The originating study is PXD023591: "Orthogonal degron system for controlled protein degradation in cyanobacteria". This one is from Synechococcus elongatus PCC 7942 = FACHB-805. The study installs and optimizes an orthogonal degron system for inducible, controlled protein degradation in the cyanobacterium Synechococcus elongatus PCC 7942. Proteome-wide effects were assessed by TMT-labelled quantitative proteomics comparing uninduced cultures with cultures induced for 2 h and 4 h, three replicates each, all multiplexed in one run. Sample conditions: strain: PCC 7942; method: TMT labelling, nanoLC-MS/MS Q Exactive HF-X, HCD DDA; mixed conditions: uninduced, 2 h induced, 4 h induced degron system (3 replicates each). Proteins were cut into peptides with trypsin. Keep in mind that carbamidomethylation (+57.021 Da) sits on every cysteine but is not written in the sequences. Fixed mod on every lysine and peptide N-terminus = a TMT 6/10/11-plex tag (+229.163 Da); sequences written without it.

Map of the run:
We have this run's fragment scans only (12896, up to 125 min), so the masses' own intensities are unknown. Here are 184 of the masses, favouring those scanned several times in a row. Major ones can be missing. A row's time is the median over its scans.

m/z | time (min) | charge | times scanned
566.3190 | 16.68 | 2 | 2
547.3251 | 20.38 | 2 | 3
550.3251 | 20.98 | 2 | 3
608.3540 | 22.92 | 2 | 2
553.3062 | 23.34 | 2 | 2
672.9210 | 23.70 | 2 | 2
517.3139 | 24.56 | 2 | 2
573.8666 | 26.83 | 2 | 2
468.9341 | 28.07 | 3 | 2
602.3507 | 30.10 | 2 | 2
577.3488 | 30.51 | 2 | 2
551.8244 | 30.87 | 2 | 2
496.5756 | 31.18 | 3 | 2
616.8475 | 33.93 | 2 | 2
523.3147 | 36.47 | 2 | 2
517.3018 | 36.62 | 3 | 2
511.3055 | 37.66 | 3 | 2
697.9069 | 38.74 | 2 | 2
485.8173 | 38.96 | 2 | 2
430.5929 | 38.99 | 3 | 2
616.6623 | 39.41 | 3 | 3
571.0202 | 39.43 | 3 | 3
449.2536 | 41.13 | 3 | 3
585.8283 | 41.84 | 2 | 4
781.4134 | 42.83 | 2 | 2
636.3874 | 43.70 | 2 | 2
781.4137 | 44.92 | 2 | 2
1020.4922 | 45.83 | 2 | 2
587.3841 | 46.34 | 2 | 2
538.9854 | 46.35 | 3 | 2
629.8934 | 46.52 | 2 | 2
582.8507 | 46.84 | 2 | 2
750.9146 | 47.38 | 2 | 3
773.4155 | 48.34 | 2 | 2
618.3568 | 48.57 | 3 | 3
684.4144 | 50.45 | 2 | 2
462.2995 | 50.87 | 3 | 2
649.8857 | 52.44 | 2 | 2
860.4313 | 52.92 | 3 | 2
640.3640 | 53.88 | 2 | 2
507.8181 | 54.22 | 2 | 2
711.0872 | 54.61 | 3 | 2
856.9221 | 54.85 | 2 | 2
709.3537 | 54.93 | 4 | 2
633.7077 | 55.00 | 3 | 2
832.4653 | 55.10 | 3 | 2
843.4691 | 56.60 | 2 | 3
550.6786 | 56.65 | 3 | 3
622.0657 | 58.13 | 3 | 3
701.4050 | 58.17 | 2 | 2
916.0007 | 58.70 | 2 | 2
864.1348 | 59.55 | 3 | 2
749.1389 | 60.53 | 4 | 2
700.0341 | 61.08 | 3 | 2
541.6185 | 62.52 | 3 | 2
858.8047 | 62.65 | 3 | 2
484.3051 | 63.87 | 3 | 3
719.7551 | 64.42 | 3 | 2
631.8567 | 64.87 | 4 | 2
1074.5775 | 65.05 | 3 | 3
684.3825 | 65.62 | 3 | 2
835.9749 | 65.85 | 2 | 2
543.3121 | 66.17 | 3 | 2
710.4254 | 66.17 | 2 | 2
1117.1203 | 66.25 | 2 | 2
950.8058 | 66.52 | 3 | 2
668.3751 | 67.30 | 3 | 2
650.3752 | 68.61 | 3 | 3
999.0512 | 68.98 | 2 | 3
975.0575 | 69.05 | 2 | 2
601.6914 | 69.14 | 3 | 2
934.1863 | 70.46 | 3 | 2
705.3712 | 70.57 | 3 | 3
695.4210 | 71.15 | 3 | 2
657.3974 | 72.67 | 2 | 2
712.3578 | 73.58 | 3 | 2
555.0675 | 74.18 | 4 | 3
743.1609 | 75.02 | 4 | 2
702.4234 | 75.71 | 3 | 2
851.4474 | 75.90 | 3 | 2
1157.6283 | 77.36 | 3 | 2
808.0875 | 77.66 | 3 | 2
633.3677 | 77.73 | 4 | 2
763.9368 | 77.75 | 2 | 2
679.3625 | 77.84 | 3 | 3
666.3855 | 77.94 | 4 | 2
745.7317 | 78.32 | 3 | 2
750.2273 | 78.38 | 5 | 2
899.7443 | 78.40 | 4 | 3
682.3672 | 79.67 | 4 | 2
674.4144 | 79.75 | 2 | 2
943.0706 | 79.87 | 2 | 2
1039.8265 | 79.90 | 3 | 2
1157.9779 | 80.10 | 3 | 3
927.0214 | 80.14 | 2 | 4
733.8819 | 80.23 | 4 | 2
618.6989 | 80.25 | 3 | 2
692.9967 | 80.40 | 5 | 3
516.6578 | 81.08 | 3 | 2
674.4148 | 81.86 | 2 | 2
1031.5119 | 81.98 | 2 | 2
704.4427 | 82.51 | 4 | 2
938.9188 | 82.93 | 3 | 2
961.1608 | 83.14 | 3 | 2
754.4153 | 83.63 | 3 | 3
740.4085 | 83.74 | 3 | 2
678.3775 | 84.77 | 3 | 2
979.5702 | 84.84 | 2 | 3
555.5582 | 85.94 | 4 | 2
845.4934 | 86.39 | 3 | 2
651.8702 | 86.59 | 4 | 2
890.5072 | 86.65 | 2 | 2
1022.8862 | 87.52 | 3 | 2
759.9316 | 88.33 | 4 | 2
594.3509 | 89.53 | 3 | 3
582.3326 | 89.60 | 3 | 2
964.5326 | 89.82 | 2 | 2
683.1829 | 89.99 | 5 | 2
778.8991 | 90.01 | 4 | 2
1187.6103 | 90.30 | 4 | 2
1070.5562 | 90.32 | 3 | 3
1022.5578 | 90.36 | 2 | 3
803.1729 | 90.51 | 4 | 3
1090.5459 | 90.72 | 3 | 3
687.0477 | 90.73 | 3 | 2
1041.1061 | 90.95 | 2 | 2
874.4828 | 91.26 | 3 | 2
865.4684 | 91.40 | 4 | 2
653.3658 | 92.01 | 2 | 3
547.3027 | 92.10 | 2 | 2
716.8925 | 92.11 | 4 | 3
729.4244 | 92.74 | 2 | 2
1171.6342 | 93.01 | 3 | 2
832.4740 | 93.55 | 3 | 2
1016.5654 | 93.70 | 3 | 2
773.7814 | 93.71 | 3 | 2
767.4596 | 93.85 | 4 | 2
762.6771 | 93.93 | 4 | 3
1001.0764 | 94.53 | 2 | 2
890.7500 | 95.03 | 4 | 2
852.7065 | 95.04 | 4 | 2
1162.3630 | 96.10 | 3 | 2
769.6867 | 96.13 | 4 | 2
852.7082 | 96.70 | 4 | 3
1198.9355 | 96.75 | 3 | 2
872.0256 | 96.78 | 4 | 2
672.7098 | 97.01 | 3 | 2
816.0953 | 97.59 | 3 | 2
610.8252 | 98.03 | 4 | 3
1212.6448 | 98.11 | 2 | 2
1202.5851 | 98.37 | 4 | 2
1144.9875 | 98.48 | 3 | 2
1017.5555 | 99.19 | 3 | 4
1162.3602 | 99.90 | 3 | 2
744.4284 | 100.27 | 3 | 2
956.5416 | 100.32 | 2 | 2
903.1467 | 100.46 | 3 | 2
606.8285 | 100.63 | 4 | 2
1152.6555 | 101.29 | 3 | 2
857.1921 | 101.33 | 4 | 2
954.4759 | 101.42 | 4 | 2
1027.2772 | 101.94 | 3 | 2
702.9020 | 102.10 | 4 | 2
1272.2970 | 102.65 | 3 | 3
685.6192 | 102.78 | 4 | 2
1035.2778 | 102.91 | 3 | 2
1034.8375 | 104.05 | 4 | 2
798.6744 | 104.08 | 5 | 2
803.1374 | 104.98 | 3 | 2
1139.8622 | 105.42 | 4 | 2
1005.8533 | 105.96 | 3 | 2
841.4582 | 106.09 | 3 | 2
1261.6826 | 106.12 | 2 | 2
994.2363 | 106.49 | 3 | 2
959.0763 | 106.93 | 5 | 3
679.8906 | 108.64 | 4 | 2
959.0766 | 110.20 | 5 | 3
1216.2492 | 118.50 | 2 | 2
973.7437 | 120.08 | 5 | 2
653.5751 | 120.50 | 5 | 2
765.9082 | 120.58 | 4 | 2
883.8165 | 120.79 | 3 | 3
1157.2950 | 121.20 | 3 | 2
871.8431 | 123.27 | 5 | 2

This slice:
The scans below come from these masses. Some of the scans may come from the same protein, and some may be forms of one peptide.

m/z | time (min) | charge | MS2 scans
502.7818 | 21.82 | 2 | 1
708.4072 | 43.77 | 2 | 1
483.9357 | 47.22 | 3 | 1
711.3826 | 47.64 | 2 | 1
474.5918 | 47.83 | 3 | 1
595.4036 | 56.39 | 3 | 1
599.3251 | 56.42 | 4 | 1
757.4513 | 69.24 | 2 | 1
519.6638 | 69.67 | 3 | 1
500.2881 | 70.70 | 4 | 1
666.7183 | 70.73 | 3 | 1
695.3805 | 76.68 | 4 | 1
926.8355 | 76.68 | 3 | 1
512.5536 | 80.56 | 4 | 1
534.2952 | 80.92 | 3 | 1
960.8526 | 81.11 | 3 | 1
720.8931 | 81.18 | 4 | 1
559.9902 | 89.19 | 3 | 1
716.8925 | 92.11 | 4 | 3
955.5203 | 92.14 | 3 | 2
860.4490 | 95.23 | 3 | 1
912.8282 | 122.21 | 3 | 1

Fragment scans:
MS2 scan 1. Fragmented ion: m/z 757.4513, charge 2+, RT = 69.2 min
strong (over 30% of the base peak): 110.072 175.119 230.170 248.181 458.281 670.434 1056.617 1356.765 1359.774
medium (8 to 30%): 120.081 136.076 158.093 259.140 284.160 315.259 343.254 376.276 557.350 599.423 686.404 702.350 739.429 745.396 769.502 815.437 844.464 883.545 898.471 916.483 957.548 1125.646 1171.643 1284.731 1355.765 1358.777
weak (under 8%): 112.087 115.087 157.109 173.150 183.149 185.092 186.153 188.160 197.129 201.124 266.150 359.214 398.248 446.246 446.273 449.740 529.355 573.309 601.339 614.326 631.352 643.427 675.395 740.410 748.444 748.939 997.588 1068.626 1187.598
Ions assigned: y1 (175.119), y4 (446.273), y6 (631.352), y7 (745.396), y8 (844.464), y9 (957.548), y10 (1056.617), y11 (1171.643), b1 (343.254), b2 (458.281), b3 (557.350), b4 (670.434), b5 (769.502), b6 (883.545), b7 (997.588), b8 (1068.626), b9 (1125.646), y1-18 (157.109), y1-17 (158.093), y2-17 (259.140), y6-17 (614.326), a1 (315.259), a3 (529.355), parent-18^2 (748.444), parent-17^2 (748.939), immonium R-17 (112.087), whole tag (230.170)
Candidates:
#1 LDVLVNNAGITR: 0.99
Source protein: 3-oxoacyl-[acyl-carrier-protein] reductase (Synpcc7942_0684, Q31QF3)

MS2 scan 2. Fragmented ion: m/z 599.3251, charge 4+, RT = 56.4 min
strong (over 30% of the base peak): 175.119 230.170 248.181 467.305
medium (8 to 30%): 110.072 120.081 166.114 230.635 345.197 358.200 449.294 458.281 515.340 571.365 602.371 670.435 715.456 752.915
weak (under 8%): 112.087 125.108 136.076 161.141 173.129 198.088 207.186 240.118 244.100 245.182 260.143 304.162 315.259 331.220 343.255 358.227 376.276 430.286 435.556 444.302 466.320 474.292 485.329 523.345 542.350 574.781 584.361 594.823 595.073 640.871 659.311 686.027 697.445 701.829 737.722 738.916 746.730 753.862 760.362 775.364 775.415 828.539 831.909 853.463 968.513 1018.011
Ions assigned: y1 (175.119), y2 (331.220), y2^2 (166.114), y3^2 (230.635), y9^2 (574.781), y10^3 (435.556), b1 (343.255), b2 (444.302), b3 (515.340), b4 (602.371), b5 (715.456), b6 (828.539), b11^2 (752.915), y5-17 (659.311), y6-17 (760.362), y11-17^2 (701.829), y12-17^2 (775.364), y13-17^2 (831.909), y17-17^2 (1018.011), b4-18 (584.361), b5-18 (697.445), a1 (315.259), parent-18^4 (594.823), parent-17^4 (595.073), immonium R-17 (112.087), immonium F (120.081), whole tag (230.170)
Candidates:
#1 LTASLLFDREEITSEERR: 0.99
Source protein: DNA polymerase I (polA, Q31RU3)

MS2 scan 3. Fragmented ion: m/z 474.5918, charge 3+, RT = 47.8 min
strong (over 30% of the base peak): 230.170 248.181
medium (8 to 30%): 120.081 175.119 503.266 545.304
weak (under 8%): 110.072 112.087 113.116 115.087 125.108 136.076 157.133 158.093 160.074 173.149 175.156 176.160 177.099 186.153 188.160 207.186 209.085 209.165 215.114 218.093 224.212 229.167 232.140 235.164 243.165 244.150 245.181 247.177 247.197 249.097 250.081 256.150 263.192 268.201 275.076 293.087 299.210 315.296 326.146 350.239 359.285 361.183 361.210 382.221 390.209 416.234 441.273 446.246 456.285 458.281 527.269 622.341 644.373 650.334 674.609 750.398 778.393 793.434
Ions assigned: y1 (175.119), y2 (232.140), y3 (361.183), y5 (545.304), y6 (644.373), b2 (446.246), b3 (503.266), b4 (650.334), b5 (778.393), y1-17 (158.093), y2-17 (215.114), a4 (622.341), a5 (750.398), immonium R-17 (112.087), immonium F (120.081), whole tag (230.170)
Candidates:
#1 SEGFQVAIEGR: 0.99
Source protein: Heat shock protein DnaJ-like (Synpcc7942_2306, Q31KT3)

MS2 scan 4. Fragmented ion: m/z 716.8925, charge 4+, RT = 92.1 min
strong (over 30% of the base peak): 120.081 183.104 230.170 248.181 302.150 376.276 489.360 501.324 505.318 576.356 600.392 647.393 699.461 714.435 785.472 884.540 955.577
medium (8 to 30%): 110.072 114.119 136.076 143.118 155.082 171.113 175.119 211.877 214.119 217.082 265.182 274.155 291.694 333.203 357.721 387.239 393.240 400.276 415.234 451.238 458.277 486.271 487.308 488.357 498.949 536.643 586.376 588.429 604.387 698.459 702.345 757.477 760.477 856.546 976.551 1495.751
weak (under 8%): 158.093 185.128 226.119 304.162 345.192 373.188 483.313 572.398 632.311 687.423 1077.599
Ions assigned: y1 (376.276), y2 (505.318), y3 (576.356), y4 (647.393), y5 (760.477), y7 (976.551), y8 (1077.599), y12 (1495.751), b2 (400.276), b3 (501.324), b4 (600.392), b5 (714.435), b6 (785.472), b7 (884.540), b8 (955.577), y2-18 (487.308), b3-18 (483.313), a4 (572.398), a6 (757.477), a7 (856.546), int(AV-28) (143.118), int(PG) (155.082), int(AV) (171.113), int(IA) (185.128), int(VN) (214.119), int(TD) (217.082), int(APG) (226.119), int(PGF) (302.150), int(APGF) (373.188), int(PGFI) (415.234), int(PGFIA) (486.271), immonium F (120.081), whole tag (230.170)
Candidates:
#1 GITVNAVAPGFIATDMTSELAAEK: 0.99
Source protein: 3-oxoacyl-[acyl-carrier-protein] reductase (Synpcc7942_0684, Q31QF3)

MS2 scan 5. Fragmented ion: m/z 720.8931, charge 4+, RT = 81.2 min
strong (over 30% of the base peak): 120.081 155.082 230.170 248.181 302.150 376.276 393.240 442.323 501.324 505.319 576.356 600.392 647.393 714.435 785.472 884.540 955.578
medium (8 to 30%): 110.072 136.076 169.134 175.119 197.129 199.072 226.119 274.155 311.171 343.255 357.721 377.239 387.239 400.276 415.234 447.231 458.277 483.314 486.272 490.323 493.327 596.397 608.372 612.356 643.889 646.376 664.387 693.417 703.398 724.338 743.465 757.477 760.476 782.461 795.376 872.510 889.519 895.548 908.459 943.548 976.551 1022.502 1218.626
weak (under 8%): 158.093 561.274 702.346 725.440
Compared with scan 4, the neutral mass is about 16.00 Da heavier. Recurring here: that scan's b7, b8, y1, y2, y3, y4, y5 and y7.
Ions assigned: y1 (376.276), y2 (505.319), y3 (576.356), y4 (647.393), y5 (760.476), y6 (889.519), y7 (976.551), b2 (400.276), b3 (501.324), b4 (600.392), b5 (714.435), b6 (785.472), b7 (884.540), b8 (955.578), b3-18 (483.314), a6 (757.477), int(PG) (155.082), int(APG) (226.119), int(PGF) (302.150), int(PGFI) (415.234), int(PGFIA) (486.272), immonium F (120.081), whole tag (230.170)
Candidates:
#1 GITVNAVAPGFIATDM[+15.9949]TSELAAEK: 0.98
Source protein: 3-oxoacyl-[acyl-carrier-protein] reductase (Synpcc7942_0684, Q31QF3)

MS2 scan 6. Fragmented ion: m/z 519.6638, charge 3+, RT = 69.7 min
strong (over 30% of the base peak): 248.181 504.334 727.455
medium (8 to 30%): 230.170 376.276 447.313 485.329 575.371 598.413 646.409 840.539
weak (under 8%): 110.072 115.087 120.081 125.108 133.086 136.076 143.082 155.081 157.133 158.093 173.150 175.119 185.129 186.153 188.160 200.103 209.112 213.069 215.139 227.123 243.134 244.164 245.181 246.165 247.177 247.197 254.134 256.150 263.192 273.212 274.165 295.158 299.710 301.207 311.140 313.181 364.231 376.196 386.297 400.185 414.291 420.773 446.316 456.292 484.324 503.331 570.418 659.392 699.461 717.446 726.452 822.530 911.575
Ions assigned: y1 (376.276), y2 (447.313), y3 (504.334), y4 (575.371), y5 (646.409), y6 (717.446), b1 (301.207), b2 (414.291), b3 (485.329), b4 (598.413), b5 (727.455), b6 (840.539), b7 (911.575), b6-18 (822.530), a1 (273.212), a2 (386.297), a4 (570.418), a5 (699.461), int(AA-28) (115.087), int(AA) (143.082), int(IA-28) (157.133), int(IA) (185.129), int(AAG) (200.103), int(LE-28) (215.139), int(LE) (243.134), whole tag (230.170)
Candidates:
#1 AIALELAAAGAK: 0.99
Source protein: 3-oxoacyl-[acyl-carrier-protein] reductase (Synpcc7942_0684, Q31QF3)

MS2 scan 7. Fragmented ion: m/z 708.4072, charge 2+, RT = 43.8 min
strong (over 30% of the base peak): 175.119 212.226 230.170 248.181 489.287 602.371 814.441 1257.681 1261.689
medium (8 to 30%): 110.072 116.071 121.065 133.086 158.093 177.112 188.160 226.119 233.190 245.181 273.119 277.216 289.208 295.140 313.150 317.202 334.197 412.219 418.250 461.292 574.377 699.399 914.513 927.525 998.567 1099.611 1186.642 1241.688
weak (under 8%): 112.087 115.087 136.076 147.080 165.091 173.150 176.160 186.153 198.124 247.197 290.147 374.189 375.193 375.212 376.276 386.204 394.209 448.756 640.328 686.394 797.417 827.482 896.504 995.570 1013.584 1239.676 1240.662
Ions assigned: y1 (175.119), y2 (290.147), y7 (814.441), y8 (927.525), y9 (998.567), y10 (1099.611), b1 (317.202), b2 (418.250), b3 (489.287), b4 (602.371), b6 (827.482), b7 (914.513), b8 (1013.584), b10 (1241.688), y1-17 (158.093), y2-17 (273.119), y3-17 (386.204), y7-17 (797.417), b7-18 (896.504), b8-18 (995.570), a1 (289.208), a3 (461.292), a4 (574.377), parent-18^2 (699.399), int(PQ-28) (198.124), int(PQ) (226.119), int(PQS-18) (295.140), int(PQS) (313.150), int(PQSV) (412.219), int(PQSVID) (640.328), immonium R-17 (112.087), whole tag (230.170)
Candidates:
#1 STALPQSVIDR: 0.99
Source protein: Heat shock protein DnaJ-like (Synpcc7942_2306, Q31KT3)

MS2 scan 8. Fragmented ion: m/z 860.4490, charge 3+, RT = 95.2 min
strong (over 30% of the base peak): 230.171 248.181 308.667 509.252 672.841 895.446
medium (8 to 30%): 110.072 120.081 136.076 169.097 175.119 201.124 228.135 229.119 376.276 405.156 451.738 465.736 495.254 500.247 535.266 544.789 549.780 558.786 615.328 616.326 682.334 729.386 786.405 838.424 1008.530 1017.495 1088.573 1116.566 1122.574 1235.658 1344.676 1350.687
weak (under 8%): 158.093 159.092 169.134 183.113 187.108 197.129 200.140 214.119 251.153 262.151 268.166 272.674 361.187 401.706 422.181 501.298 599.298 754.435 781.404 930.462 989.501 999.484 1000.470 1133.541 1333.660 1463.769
Ions assigned: y1 (175.119), y2 (262.151), y3 (422.181), y4 (535.266), y5 (682.334), y6 (781.404), y7 (838.424), y8 (895.446), y9 (1008.530), y10 (1122.574), y11 (1235.658), y12 (1350.687), y13 (1463.769), b2 (501.298), b2^2 (251.153), b3 (616.326), b3^2 (308.667), b4^2 (401.706), b5 (930.462), b5^2 (465.736), b6 (1017.495), b6^2 (509.252), b7 (1116.566), b7^2 (558.786), b8^2 (615.328), b9 (1344.676), b9^2 (672.841), b10^2 (729.386), b11^2 (786.405), y1-17 (158.093), y3-17 (405.156), y12-17 (1333.660), b3-17 (599.298), b6-18 (999.484), b6-17 (1000.470), b6-18^2 (500.247), b7-18^2 (549.780), a6 (989.501), a7 (1088.573), int(SV-18) (169.097), int(SV) (187.108), int(LN-28) (200.140), int(LD-28) (201.124), int(GGV) (214.119), int(LN) (228.135), int(LD) (229.119), int(GGVF) (361.187), immonium F (120.081), immonium W (159.092), whole tag (230.171)
Candidates:
#1 RDDWQSVLDLNLGGVFLCSR: 0.99
Source protein: 3-oxoacyl-[acyl-carrier-protein] reductase (Synpcc7942_0684, Q31QF3)

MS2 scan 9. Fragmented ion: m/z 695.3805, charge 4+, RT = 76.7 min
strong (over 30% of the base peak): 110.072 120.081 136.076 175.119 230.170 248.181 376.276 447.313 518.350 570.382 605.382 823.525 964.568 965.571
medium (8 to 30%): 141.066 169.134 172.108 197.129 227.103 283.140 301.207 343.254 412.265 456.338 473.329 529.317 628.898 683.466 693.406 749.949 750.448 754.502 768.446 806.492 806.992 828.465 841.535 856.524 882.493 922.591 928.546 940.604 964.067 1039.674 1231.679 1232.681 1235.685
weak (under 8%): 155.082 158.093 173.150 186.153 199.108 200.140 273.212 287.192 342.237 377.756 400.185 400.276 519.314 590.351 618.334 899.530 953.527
Ions assigned: y1 (376.276), y2 (447.313), y3 (518.350), y4 (605.382), y5 (768.446), y6 (882.493), y7 (953.527), y10^2 (618.334), b1 (343.254), b2 (456.338), b3 (570.382), b4 (683.466), b5 (754.502), b6 (841.535), b7 (940.604), b8 (1039.674), b6-18 (823.525), b7-18 (922.591), int(PGQ) (283.140), immonium Y (136.076), whole tag (230.170)
Candidates:
#1 IINIASVVGEM[+15.9949]GNPGQANYSAAK: 0.99
Source protein: 3-oxoacyl-[acyl-carrier-protein] reductase (Synpcc7942_0684, Q31QF3)

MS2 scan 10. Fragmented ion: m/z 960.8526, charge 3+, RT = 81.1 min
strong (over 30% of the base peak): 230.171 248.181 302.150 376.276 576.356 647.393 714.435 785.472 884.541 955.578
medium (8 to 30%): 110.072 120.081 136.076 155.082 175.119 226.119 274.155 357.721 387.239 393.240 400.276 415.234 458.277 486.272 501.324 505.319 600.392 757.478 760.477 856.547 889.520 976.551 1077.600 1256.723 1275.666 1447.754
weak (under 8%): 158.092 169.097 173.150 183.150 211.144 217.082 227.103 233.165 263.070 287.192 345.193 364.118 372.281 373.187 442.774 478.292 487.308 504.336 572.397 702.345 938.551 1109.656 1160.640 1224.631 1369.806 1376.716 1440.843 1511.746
The same neutral mass as scan 5, in a different charge state and at about the same time. The peaks in common include scan 5's b8, y1, y2, y3, y4, y5, y6 and y7.
Ions assigned: y1 (376.276), y2 (505.319), y3 (576.356), y4 (647.393), y5 (760.477), y6 (889.520), y7 (976.551), y8 (1077.600), y9 (1224.631), y12 (1511.746), b1 (287.192), b2 (400.276), b3 (501.324), b4 (600.392), b5 (714.435), b6 (785.472), b7 (884.541), b8 (955.578), b10 (1109.656), b11 (1256.723), b12 (1369.806), b13 (1440.843), y2-18 (487.308), y9-64 (1160.640), y10-64 (1275.666), y11-64 (1376.716), y12-64 (1447.754), b8-17 (938.551), a2 (372.281), a4 (572.397), a6 (757.478), a7 (856.547), int(PG) (155.082), int(AP) (169.097), int(TD) (217.082), int(APG) (226.119), int(DM[+15.9949]) (263.070), int(PGF) (302.150), int(TDM[+15.9949]) (364.118), int(APGF) (373.187), int(PGFI) (415.234), int(PGFIA) (486.272), immonium F (120.081), whole tag (230.171)
Candidates:
#1 GITVNAVAPGFIATDM[+15.9949]TSELAAEK: 0.99
Source protein: 3-oxoacyl-[acyl-carrier-protein] reductase (Synpcc7942_0684, Q31QF3)

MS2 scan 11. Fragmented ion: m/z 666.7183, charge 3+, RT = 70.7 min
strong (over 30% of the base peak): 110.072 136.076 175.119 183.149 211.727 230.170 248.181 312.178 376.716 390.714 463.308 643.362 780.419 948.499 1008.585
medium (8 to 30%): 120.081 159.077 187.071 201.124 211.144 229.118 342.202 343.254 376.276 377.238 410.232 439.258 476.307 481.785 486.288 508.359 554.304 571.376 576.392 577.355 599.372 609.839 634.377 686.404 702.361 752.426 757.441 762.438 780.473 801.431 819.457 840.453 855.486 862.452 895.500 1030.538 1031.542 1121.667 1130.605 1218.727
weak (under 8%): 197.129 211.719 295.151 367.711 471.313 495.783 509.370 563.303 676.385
Ions assigned: y1 (175.119), y2 (312.178), y4 (554.304), y6 (780.473), y7 (895.500), y8 (1008.585), y9 (1121.667), y10 (1218.727), b1 (343.254), b2 (471.313), b4 (643.362), b5 (780.419), b5^2 (390.714), b7^2 (495.783), b9^2 (609.839), y2-17 (295.151), a5 (752.426), int(PI-28) (183.149), int(ID-28) (201.124), int(PI) (211.144), int(ID) (229.118), int(IID) (342.202), int(PIID) (439.258), immonium H (110.072), whole tag (230.170)
Candidates:
#1 LQGDHPIIDLILEHR: 0.99
Source protein: DNA polymerase I (polA, Q31RU3)
Probably co-isolated: GQALSASADIDYLSK, 3+, precursor 666.37. Ions: y1 (376.276), y2 (463.308), b3 (486.288), y3 (576.392), b4 (599.372), b5 (686.404), b6 (757.441), b9 (1030.538)

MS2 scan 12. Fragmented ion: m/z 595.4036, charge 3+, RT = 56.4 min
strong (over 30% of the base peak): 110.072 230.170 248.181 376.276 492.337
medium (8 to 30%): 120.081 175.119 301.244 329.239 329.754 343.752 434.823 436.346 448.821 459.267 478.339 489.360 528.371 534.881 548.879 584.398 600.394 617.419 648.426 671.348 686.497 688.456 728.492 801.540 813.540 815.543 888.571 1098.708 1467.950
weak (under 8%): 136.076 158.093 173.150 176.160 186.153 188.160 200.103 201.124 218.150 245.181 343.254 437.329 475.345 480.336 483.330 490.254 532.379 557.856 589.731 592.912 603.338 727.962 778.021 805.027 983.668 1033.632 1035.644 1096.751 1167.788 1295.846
Ions assigned: y1 (376.276), y2 (489.360), y2^2 (245.181), y3 (617.419), y4 (688.456), y5 (801.540), y6 (888.571), y8 (1098.708), y9^2 (728.492), b1 (329.239), b2 (686.497), b2^2 (343.752), b4^2 (448.821), b5 (983.668), b5^2 (492.337), b6 (1096.751), b6^2 (548.879), b7 (1167.788), b7^2 (584.398), b8 (1295.846), b8^2 (648.426), y3-17 (600.394), b5-18^2 (483.330), a1 (301.244), parent-17^3 (589.731), int(AQ) (200.103), int(LS) (201.124), whole tag (230.170)
Candidates:
#1 VKPLSLAQLK: 0.99
Source protein: Heat shock protein DnaJ-like (Synpcc7942_2306, Q31KT3)

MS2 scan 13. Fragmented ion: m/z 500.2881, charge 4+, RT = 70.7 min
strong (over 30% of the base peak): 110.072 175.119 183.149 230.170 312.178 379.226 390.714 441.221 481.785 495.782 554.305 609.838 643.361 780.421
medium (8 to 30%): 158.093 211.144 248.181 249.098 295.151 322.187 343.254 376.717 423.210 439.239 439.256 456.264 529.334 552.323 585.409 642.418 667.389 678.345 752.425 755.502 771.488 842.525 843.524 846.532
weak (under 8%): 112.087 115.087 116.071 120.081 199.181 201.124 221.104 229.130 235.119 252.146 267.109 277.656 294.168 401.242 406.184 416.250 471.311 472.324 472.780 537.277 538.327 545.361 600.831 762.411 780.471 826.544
Same neutral mass as scan 11, at another charge and at about the same time. The peaks in common include that scan's b5, b5^2, b7^2, b9^2, y1, y2, y4 and y6.
Ions assigned: y1 (175.119), y2 (312.178), y3 (441.221), y4 (554.305), y4^2 (277.656), y5 (667.389), y6 (780.471), b1 (343.254), b2 (471.311), b4 (643.361), b5 (780.421), b5^2 (390.714), b6^2 (439.239), b7^2 (495.782), b8^2 (552.323), b9^2 (609.838), y1-17 (158.093), y2-18 (294.168), y2-17 (295.151), y3-18 (423.210), y4-17 (537.277), b5-18 (762.411), b9-18^2 (600.831), a5 (752.425), int(PI-28) (183.149), int(PI) (211.144), int(HP) (235.119), int(EH-18) (249.098), int(EH) (267.109), int(PIID) (439.256), immonium H (110.072), immonium R-17 (112.087), whole tag (230.170)
Candidates:
#1 LQGDHPIIDLILEHR: 0.99
Source protein: DNA polymerase I (polA, Q31RU3)

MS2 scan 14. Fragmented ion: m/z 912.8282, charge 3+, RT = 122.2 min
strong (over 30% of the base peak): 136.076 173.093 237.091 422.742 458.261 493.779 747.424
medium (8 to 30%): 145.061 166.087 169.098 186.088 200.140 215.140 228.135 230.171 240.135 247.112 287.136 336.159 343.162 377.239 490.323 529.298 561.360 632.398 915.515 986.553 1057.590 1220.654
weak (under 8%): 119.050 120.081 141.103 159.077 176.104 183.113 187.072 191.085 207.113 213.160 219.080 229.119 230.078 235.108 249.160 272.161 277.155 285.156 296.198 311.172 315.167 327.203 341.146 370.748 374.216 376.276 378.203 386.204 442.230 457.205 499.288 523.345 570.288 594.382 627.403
Ions assigned: y2 (237.091), y3 (336.159), b1 (377.239), b2 (490.323), b3 (561.360), b4 (632.398), b5 (747.424), b7 (915.515), b8 (986.553), b9 (1057.590), b10 (1220.654), y2-64 (173.093), y2-18 (219.080), y3-64 (272.161), y6-64 (499.288), int(GGL) (228.135), int(DGG) (230.078), int(PAA) (240.135), int(GQV) (285.156), int(TGQ) (287.136), int(PAAA) (311.172), int(VIN) (327.203), int(NID) (343.162), int(YIT) (378.203), int(TGQV) (386.204), immonium F (120.081), immonium Y (136.076), whole tag (230.171)
Candidates:
#1 FLAADPAAAYITGQVINIDGGLVM[+15.9949]A: 0.90
Source protein: 3-oxoacyl-[acyl-carrier-protein] reductase (Synpcc7942_0684, Q31QF3)

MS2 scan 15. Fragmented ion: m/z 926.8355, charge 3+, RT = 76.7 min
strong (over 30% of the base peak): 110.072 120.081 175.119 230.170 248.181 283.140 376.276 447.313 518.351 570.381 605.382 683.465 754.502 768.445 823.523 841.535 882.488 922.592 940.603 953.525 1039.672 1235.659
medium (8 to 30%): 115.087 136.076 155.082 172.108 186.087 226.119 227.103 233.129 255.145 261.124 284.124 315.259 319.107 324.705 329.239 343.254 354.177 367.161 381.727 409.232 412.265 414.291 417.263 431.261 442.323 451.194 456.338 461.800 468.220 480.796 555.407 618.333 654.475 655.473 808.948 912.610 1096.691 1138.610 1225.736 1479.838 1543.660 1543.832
Same neutral mass as scan 9, in a different charge state and at about the same time. The peaks in common include that scan's y1, y2, y3, y4, y5, y6, y7 and y10^2.
Ions assigned: y1 (376.276), y2 (447.313), y3 (518.351), y4 (605.382), y5 (768.445), y6 (882.488), y7 (953.525), y9 (1138.610), y10 (1235.659), y10^2 (618.333), b1 (343.254), b2 (456.338), b3 (570.381), b4 (683.465), b5 (754.502), b6 (841.535), b7 (940.603), b8 (1039.672), b9 (1096.691), b10 (1225.736), b13 (1543.832), b6-18 (823.523), b7-18 (922.592), b13-64 (1479.838), a1 (315.259), a4 (655.473), a7 (912.610), int(PG) (155.082), int(GQ) (186.087), int(PGQ) (283.140), int(M[+15.9949]GN) (319.107), int(PGQA) (354.177), int(PGQAN) (468.220), immonium Y (136.076), whole tag (230.170)
Candidates:
#1 IINIASVVGEM[+15.9949]GNPGQANYSAAK: 0.99
Source protein: 3-oxoacyl-[acyl-carrier-protein] reductase (Synpcc7942_0684, Q31QF3)

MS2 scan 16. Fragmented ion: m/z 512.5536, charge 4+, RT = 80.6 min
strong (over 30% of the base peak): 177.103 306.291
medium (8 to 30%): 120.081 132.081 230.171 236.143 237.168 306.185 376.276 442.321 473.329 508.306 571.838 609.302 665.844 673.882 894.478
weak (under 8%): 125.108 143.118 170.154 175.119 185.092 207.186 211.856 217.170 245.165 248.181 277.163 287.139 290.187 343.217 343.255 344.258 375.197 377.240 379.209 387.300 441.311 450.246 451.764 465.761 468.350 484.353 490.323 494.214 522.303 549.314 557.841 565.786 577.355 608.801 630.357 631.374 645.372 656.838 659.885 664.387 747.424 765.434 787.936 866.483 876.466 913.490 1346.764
Ions assigned: y1 (376.276), y2 (473.329), y2^2 (237.168), b5^2 (465.761), b6^2 (522.303), b7^2 (571.838), b8^2 (645.372), b9 (1346.764), b9^2 (673.882), b11^2 (787.936), b3-17 (630.357), b5-17 (913.490), immonium F (120.081), whole tag (230.171)
Candidates:
#1 NFRPWIVFGLDPK: 0.99
Source protein: Heat shock protein DnaJ-like (Synpcc7942_2306, Q31KT3)

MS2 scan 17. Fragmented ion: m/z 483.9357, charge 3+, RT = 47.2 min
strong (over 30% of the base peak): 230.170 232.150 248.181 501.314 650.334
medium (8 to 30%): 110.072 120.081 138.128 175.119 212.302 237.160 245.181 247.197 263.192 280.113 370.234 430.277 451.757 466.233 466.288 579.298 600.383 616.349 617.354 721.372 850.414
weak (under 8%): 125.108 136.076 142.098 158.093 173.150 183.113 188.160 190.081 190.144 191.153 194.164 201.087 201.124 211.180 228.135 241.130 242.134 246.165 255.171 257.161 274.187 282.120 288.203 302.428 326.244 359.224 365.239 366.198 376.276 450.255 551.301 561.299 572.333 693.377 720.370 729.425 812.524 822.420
Ions assigned: y1 (175.119), y2 (274.187), y4 (430.277), y5 (501.314), y6 (600.383), y7 (729.425), b2 (450.255), b3 (579.298), b4 (650.334), b5 (721.372), b6 (850.414), y1-17 (158.093), y2-17 (257.161), a1 (365.239), a3 (551.301), a5 (693.377), a6 (822.420), int(VAG) (228.135), immonium Y (136.076), whole tag (230.170)
Candidates:
#1 YGEAAEVAGVVR: 0.99
Source protein: 3-oxoacyl-[acyl-carrier-protein] reductase (Synpcc7942_0684, Q31QF3)

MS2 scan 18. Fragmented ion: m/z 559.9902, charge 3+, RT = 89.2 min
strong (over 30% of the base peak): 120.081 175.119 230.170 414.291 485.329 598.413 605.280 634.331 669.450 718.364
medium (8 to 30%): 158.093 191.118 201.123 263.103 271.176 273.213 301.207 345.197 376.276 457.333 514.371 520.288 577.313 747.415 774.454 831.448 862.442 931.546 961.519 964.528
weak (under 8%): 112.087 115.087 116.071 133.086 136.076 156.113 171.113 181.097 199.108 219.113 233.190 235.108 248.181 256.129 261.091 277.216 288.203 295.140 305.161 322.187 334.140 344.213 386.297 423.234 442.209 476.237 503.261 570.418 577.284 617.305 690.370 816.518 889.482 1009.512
Ions assigned: y1 (175.119), y2 (322.187), y3 (423.234), y4 (520.288), y5 (577.313), y6 (634.331), y7 (747.415), y8 (862.442), y9 (1009.512), b1 (301.207), b2 (414.291), b3 (485.329), b4 (598.413), b5 (669.450), b6 (816.518), b7 (931.546), y1-17 (158.093), y2-17 (305.161), y4-17 (503.261), y6-17 (617.305), a1 (273.213), a2 (386.297), a3 (457.333), a4 (570.418), int(LG) (171.113), int(PT-18) (181.097), int(AF-28) (191.118), int(PT) (199.108), int(AF) (219.113), int(FD-28) (235.108), int(GPT) (256.129), int(FD) (263.103), int(AFD) (334.140), immonium R-17 (112.087), immonium F (120.081), whole tag (230.170)
Candidates:
#1 ALAIAFDLGGPTFR: 0.99
Source protein: DNA polymerase I (polA, Q31RU3)
Probably co-isolated: DMEIILR, 2+, precursor 559.83. Ions: y2 (288.203), b2 (476.237), y4 (514.371), b3 (605.280), b4 (718.364), y6 (774.454), b5 (831.448)

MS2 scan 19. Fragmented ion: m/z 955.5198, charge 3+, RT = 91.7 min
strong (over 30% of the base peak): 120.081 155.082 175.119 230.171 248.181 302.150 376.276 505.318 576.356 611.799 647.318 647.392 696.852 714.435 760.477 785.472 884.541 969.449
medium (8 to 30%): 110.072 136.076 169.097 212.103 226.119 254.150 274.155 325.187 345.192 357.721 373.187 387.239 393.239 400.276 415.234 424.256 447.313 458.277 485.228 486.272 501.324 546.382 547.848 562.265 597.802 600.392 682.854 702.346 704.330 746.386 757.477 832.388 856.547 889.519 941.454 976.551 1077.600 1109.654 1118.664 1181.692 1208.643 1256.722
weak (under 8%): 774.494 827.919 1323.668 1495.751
The same neutral mass as scan 4, at another charge and at about the same time. Recurring here: that scan's y1, y2, y3, y4, y5, y7, y8 and y12.
Ions assigned: y1 (376.276), y2 (505.318), y3 (576.356), y4 (647.392), y5 (760.477), y6 (889.519), y7 (976.551), y8 (1077.600), y9 (1208.643), y10 (1323.668), y12 (1495.751), b2 (400.276), b3 (501.324), b4 (600.392), b5 (714.435), b6 (785.472), b7 (884.541), b10 (1109.654), b11 (1256.722), a6 (757.477), a7 (856.547), int(PG) (155.082), int(AP) (169.097), int(APG) (226.119), int(PGF) (302.150), int(VAPG) (325.187), int(APGF) (373.187), int(PGFI) (415.234), int(PGFIA) (486.272), immonium F (120.081), whole tag (230.171)
Candidates:
#1 GITVNAVAPGFIATDMTSELAAEK: 0.99
Source protein: 3-oxoacyl-[acyl-carrier-protein] reductase (Synpcc7942_0684, Q31QF3)

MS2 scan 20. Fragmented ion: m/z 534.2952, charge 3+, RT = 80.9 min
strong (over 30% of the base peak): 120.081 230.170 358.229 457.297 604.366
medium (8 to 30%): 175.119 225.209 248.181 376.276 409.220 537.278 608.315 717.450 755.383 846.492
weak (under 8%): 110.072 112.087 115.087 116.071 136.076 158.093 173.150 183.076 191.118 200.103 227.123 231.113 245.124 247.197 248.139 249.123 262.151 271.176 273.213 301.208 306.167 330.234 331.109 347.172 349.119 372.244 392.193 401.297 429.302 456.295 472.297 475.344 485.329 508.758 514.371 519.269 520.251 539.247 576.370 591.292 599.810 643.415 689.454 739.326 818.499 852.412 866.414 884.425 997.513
Ions assigned: y1 (175.119), y2 (262.151), y3 (409.220), y4 (537.278), y5 (608.315), y6 (755.383), y7 (884.425), y8 (997.513), b1 (358.229), b2 (457.297), b3 (604.366), b4 (717.450), b5 (846.492), y1-17 (158.093), y2-17 (245.124), y3-17 (392.193), y4-18 (519.269), y4-17 (520.251), y5-17 (591.292), y7-18 (866.414), a1 (330.234), a2 (429.302), a3 (576.370), a4 (689.454), a5 (818.499), int(AQ) (200.103), int(FAQ) (347.172), immonium R-17 (112.087), immonium F (120.081), whole tag (230.170)
Candidates:
#1 QVFLEFAQFSR: 0.99
Source protein: Heat shock protein DnaJ-like (Synpcc7942_2306, Q31KT3)

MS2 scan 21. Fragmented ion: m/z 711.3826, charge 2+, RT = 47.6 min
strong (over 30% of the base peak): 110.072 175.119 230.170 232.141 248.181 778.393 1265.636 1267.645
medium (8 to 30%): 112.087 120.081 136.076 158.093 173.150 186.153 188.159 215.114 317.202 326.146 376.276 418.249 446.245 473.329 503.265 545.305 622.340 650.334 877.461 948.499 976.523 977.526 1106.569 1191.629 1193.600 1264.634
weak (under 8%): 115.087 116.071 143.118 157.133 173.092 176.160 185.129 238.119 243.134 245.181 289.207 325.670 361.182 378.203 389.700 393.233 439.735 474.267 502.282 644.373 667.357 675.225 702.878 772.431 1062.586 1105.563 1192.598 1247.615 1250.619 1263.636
Same neutral mass as scan 3, in a different charge state and at about the same time. Shared peaks include scan 3's b3, b4, b5, y1, y2, y3, y5 and y6.
Ions assigned: y1 (175.119), y2 (232.141), y3 (361.182), y4 (474.267), y5 (545.305), y6 (644.373), y7 (772.431), y9 (976.523), y10 (1105.563), b1 (317.202), b2 (446.245), b3 (503.265), b4 (650.334), b5 (778.393), b6 (877.461), b7 (948.499), y1-17 (158.093), y2-17 (215.114), y7-17^2 (378.203), a1 (289.207), a2 (418.249), a4 (622.340), immonium R-17 (112.087), immonium F (120.081), whole tag (230.170), y9 13C (977.526)
Candidates:
#1 SEGFQVAIEGR: 0.99
Source protein: Heat shock protein DnaJ-like (Synpcc7942_2306, Q31KT3)

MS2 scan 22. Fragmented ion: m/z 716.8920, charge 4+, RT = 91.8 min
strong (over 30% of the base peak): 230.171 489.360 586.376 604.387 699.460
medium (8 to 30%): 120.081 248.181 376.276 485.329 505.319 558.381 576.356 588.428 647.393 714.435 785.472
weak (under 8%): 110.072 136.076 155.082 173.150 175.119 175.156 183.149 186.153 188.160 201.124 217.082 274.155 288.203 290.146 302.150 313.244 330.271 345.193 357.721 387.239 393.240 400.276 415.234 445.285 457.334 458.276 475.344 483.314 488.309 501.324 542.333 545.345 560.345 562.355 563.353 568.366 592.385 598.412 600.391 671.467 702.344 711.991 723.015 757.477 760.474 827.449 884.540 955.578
Same neutral mass as scan 19, at another charge and at about the same time. The peaks in common include scan 19's b5, b6, b7, y1, y2, y3, y4 and y5.
Ions assigned: y1 (376.276), y2 (505.319), y3 (576.356), y4 (647.393), y5 (760.474), b2 (400.276), b3 (501.324), b4 (600.391), b5 (714.435), b6 (785.472), b7 (884.540), b8 (955.578), b3-18 (483.314), a6 (757.477), immonium F (120.081), whole tag (230.171)
Candidates:
#1 GITVNAVAPGFIATDMTSELAAEK: 0.99
Source protein: 3-oxoacyl-[acyl-carrier-protein] reductase (Synpcc7942_0684, Q31QF3)

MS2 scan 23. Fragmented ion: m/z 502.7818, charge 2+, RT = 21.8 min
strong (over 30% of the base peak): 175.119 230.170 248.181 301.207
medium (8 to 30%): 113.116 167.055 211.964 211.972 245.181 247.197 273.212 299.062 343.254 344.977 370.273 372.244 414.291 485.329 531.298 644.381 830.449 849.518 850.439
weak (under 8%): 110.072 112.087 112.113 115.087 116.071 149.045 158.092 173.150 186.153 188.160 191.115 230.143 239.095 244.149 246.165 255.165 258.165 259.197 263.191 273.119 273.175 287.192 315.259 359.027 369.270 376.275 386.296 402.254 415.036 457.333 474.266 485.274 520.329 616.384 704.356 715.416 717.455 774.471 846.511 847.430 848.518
Ions assigned: y1 (175.119), y4 (474.266), y6 (704.356), b1 (301.207), b2 (402.254), b3 (531.298), b4 (644.381), b5 (715.416), b6 (830.449), y1-17 (158.092), y2-17 (273.119), a1 (273.212), a4 (616.384), immonium R-17 (112.087), whole tag (230.170)
Candidates:
#1 ATELADR: 0.99
Source protein: Heat shock protein DnaJ-like (Synpcc7942_2306, Q31KT3)

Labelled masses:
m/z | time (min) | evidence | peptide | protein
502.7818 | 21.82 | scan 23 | ATELADR | Heat shock protein DnaJ-like (Q31KT3)
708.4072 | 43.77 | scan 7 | STALPQSVIDR | Heat shock protein DnaJ-like (Q31KT3)
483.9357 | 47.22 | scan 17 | YGEAAEVAGVVR | 3-oxoacyl-[acyl-carrier-protein] reductase (Q31QF3)
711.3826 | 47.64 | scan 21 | SEGFQVAIEGR | Heat shock protein DnaJ-like (Q31KT3)
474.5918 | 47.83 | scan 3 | SEGFQVAIEGR | Heat shock protein DnaJ-like (Q31KT3)
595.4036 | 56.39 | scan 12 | VKPLSLAQLK | Heat shock protein DnaJ-like (Q31KT3)
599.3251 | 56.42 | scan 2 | LTASLLFDREEITSEERR | polA
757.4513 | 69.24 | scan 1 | LDVLVNNAGITR | 3-oxoacyl-[acyl-carrier-protein] reductase (Q31QF3)
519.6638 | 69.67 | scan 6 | AIALELAAAGAK | 3-oxoacyl-[acyl-carrier-protein] reductase (Q31QF3)
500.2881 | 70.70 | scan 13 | LQGDHPIIDLILEHR | polA
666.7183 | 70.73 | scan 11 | LQGDHPIIDLILEHR | polA
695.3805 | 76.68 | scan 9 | IINIASVVGEM[+15.9949]GNPGQANYSAAK | 3-oxoacyl-[acyl-carrier-protein] reductase (Q31QF3)
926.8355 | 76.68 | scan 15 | IINIASVVGEM[+15.9949]GNPGQANYSAAK | 3-oxoacyl-[acyl-carrier-protein] reductase (Q31QF3)
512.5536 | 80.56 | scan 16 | NFRPWIVFGLDPK | Heat shock protein DnaJ-like (Q31KT3)
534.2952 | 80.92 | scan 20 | QVFLEFAQFSR | Heat shock protein DnaJ-like (Q31KT3)
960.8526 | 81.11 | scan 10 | GITVNAVAPGFIATDM[+15.9949]TSELAAEK | 3-oxoacyl-[acyl-carrier-protein] reductase (Q31QF3)
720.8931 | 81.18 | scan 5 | GITVNAVAPGFIATDM[+15.9949]TSELAAEK | 3-oxoacyl-[acyl-carrier-protein] reductase (Q31QF3)
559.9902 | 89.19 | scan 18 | ALAIAFDLGGPTFR | polA
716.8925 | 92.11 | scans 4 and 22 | GITVNAVAPGFIATDMTSELAAEK | 3-oxoacyl-[acyl-carrier-protein] reductase (Q31QF3)
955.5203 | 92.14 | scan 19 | GITVNAVAPGFIATDMTSELAAEK | 3-oxoacyl-[acyl-carrier-protein] reductase (Q31QF3)
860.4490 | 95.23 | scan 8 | RDDWQSVLDLNLGGVFLCSR | 3-oxoacyl-[acyl-carrier-protein] reductase (Q31QF3)
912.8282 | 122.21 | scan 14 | FLAADPAAAYITGQVINIDGGLVM[+15.9949]A | 3-oxoacyl-[acyl-carrier-protein] reductase (Q31QF3)

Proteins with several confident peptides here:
- Scans 1, 4, 5, 6, 8, 9, 10, 14, 15, 17, 19 and 22: 7 peptides of 3-oxoacyl-[acyl-carrier-protein] reductase (Synpcc7942_0684, Q31QF3). These scans cover residues 23-34, 87-98, 107-126, 140-162, 180-203 and 213-249 of its 249 residues.
- Scans 2, 11, 13 and 18: 3 peptides of DNA polymerase I (polA, Q31RU3). These scans cover residues 61-74, 629-643 and 747-764 of its 953 residues.
- Scans 3, 7, 12, 16, 20, 21 and 23: 6 peptides of Heat shock protein DnaJ-like (Synpcc7942_2306, Q31KT3). These scans cover residues 8-25, 31-41, 62-71, 89-99 and 140-152 of its 195 residues.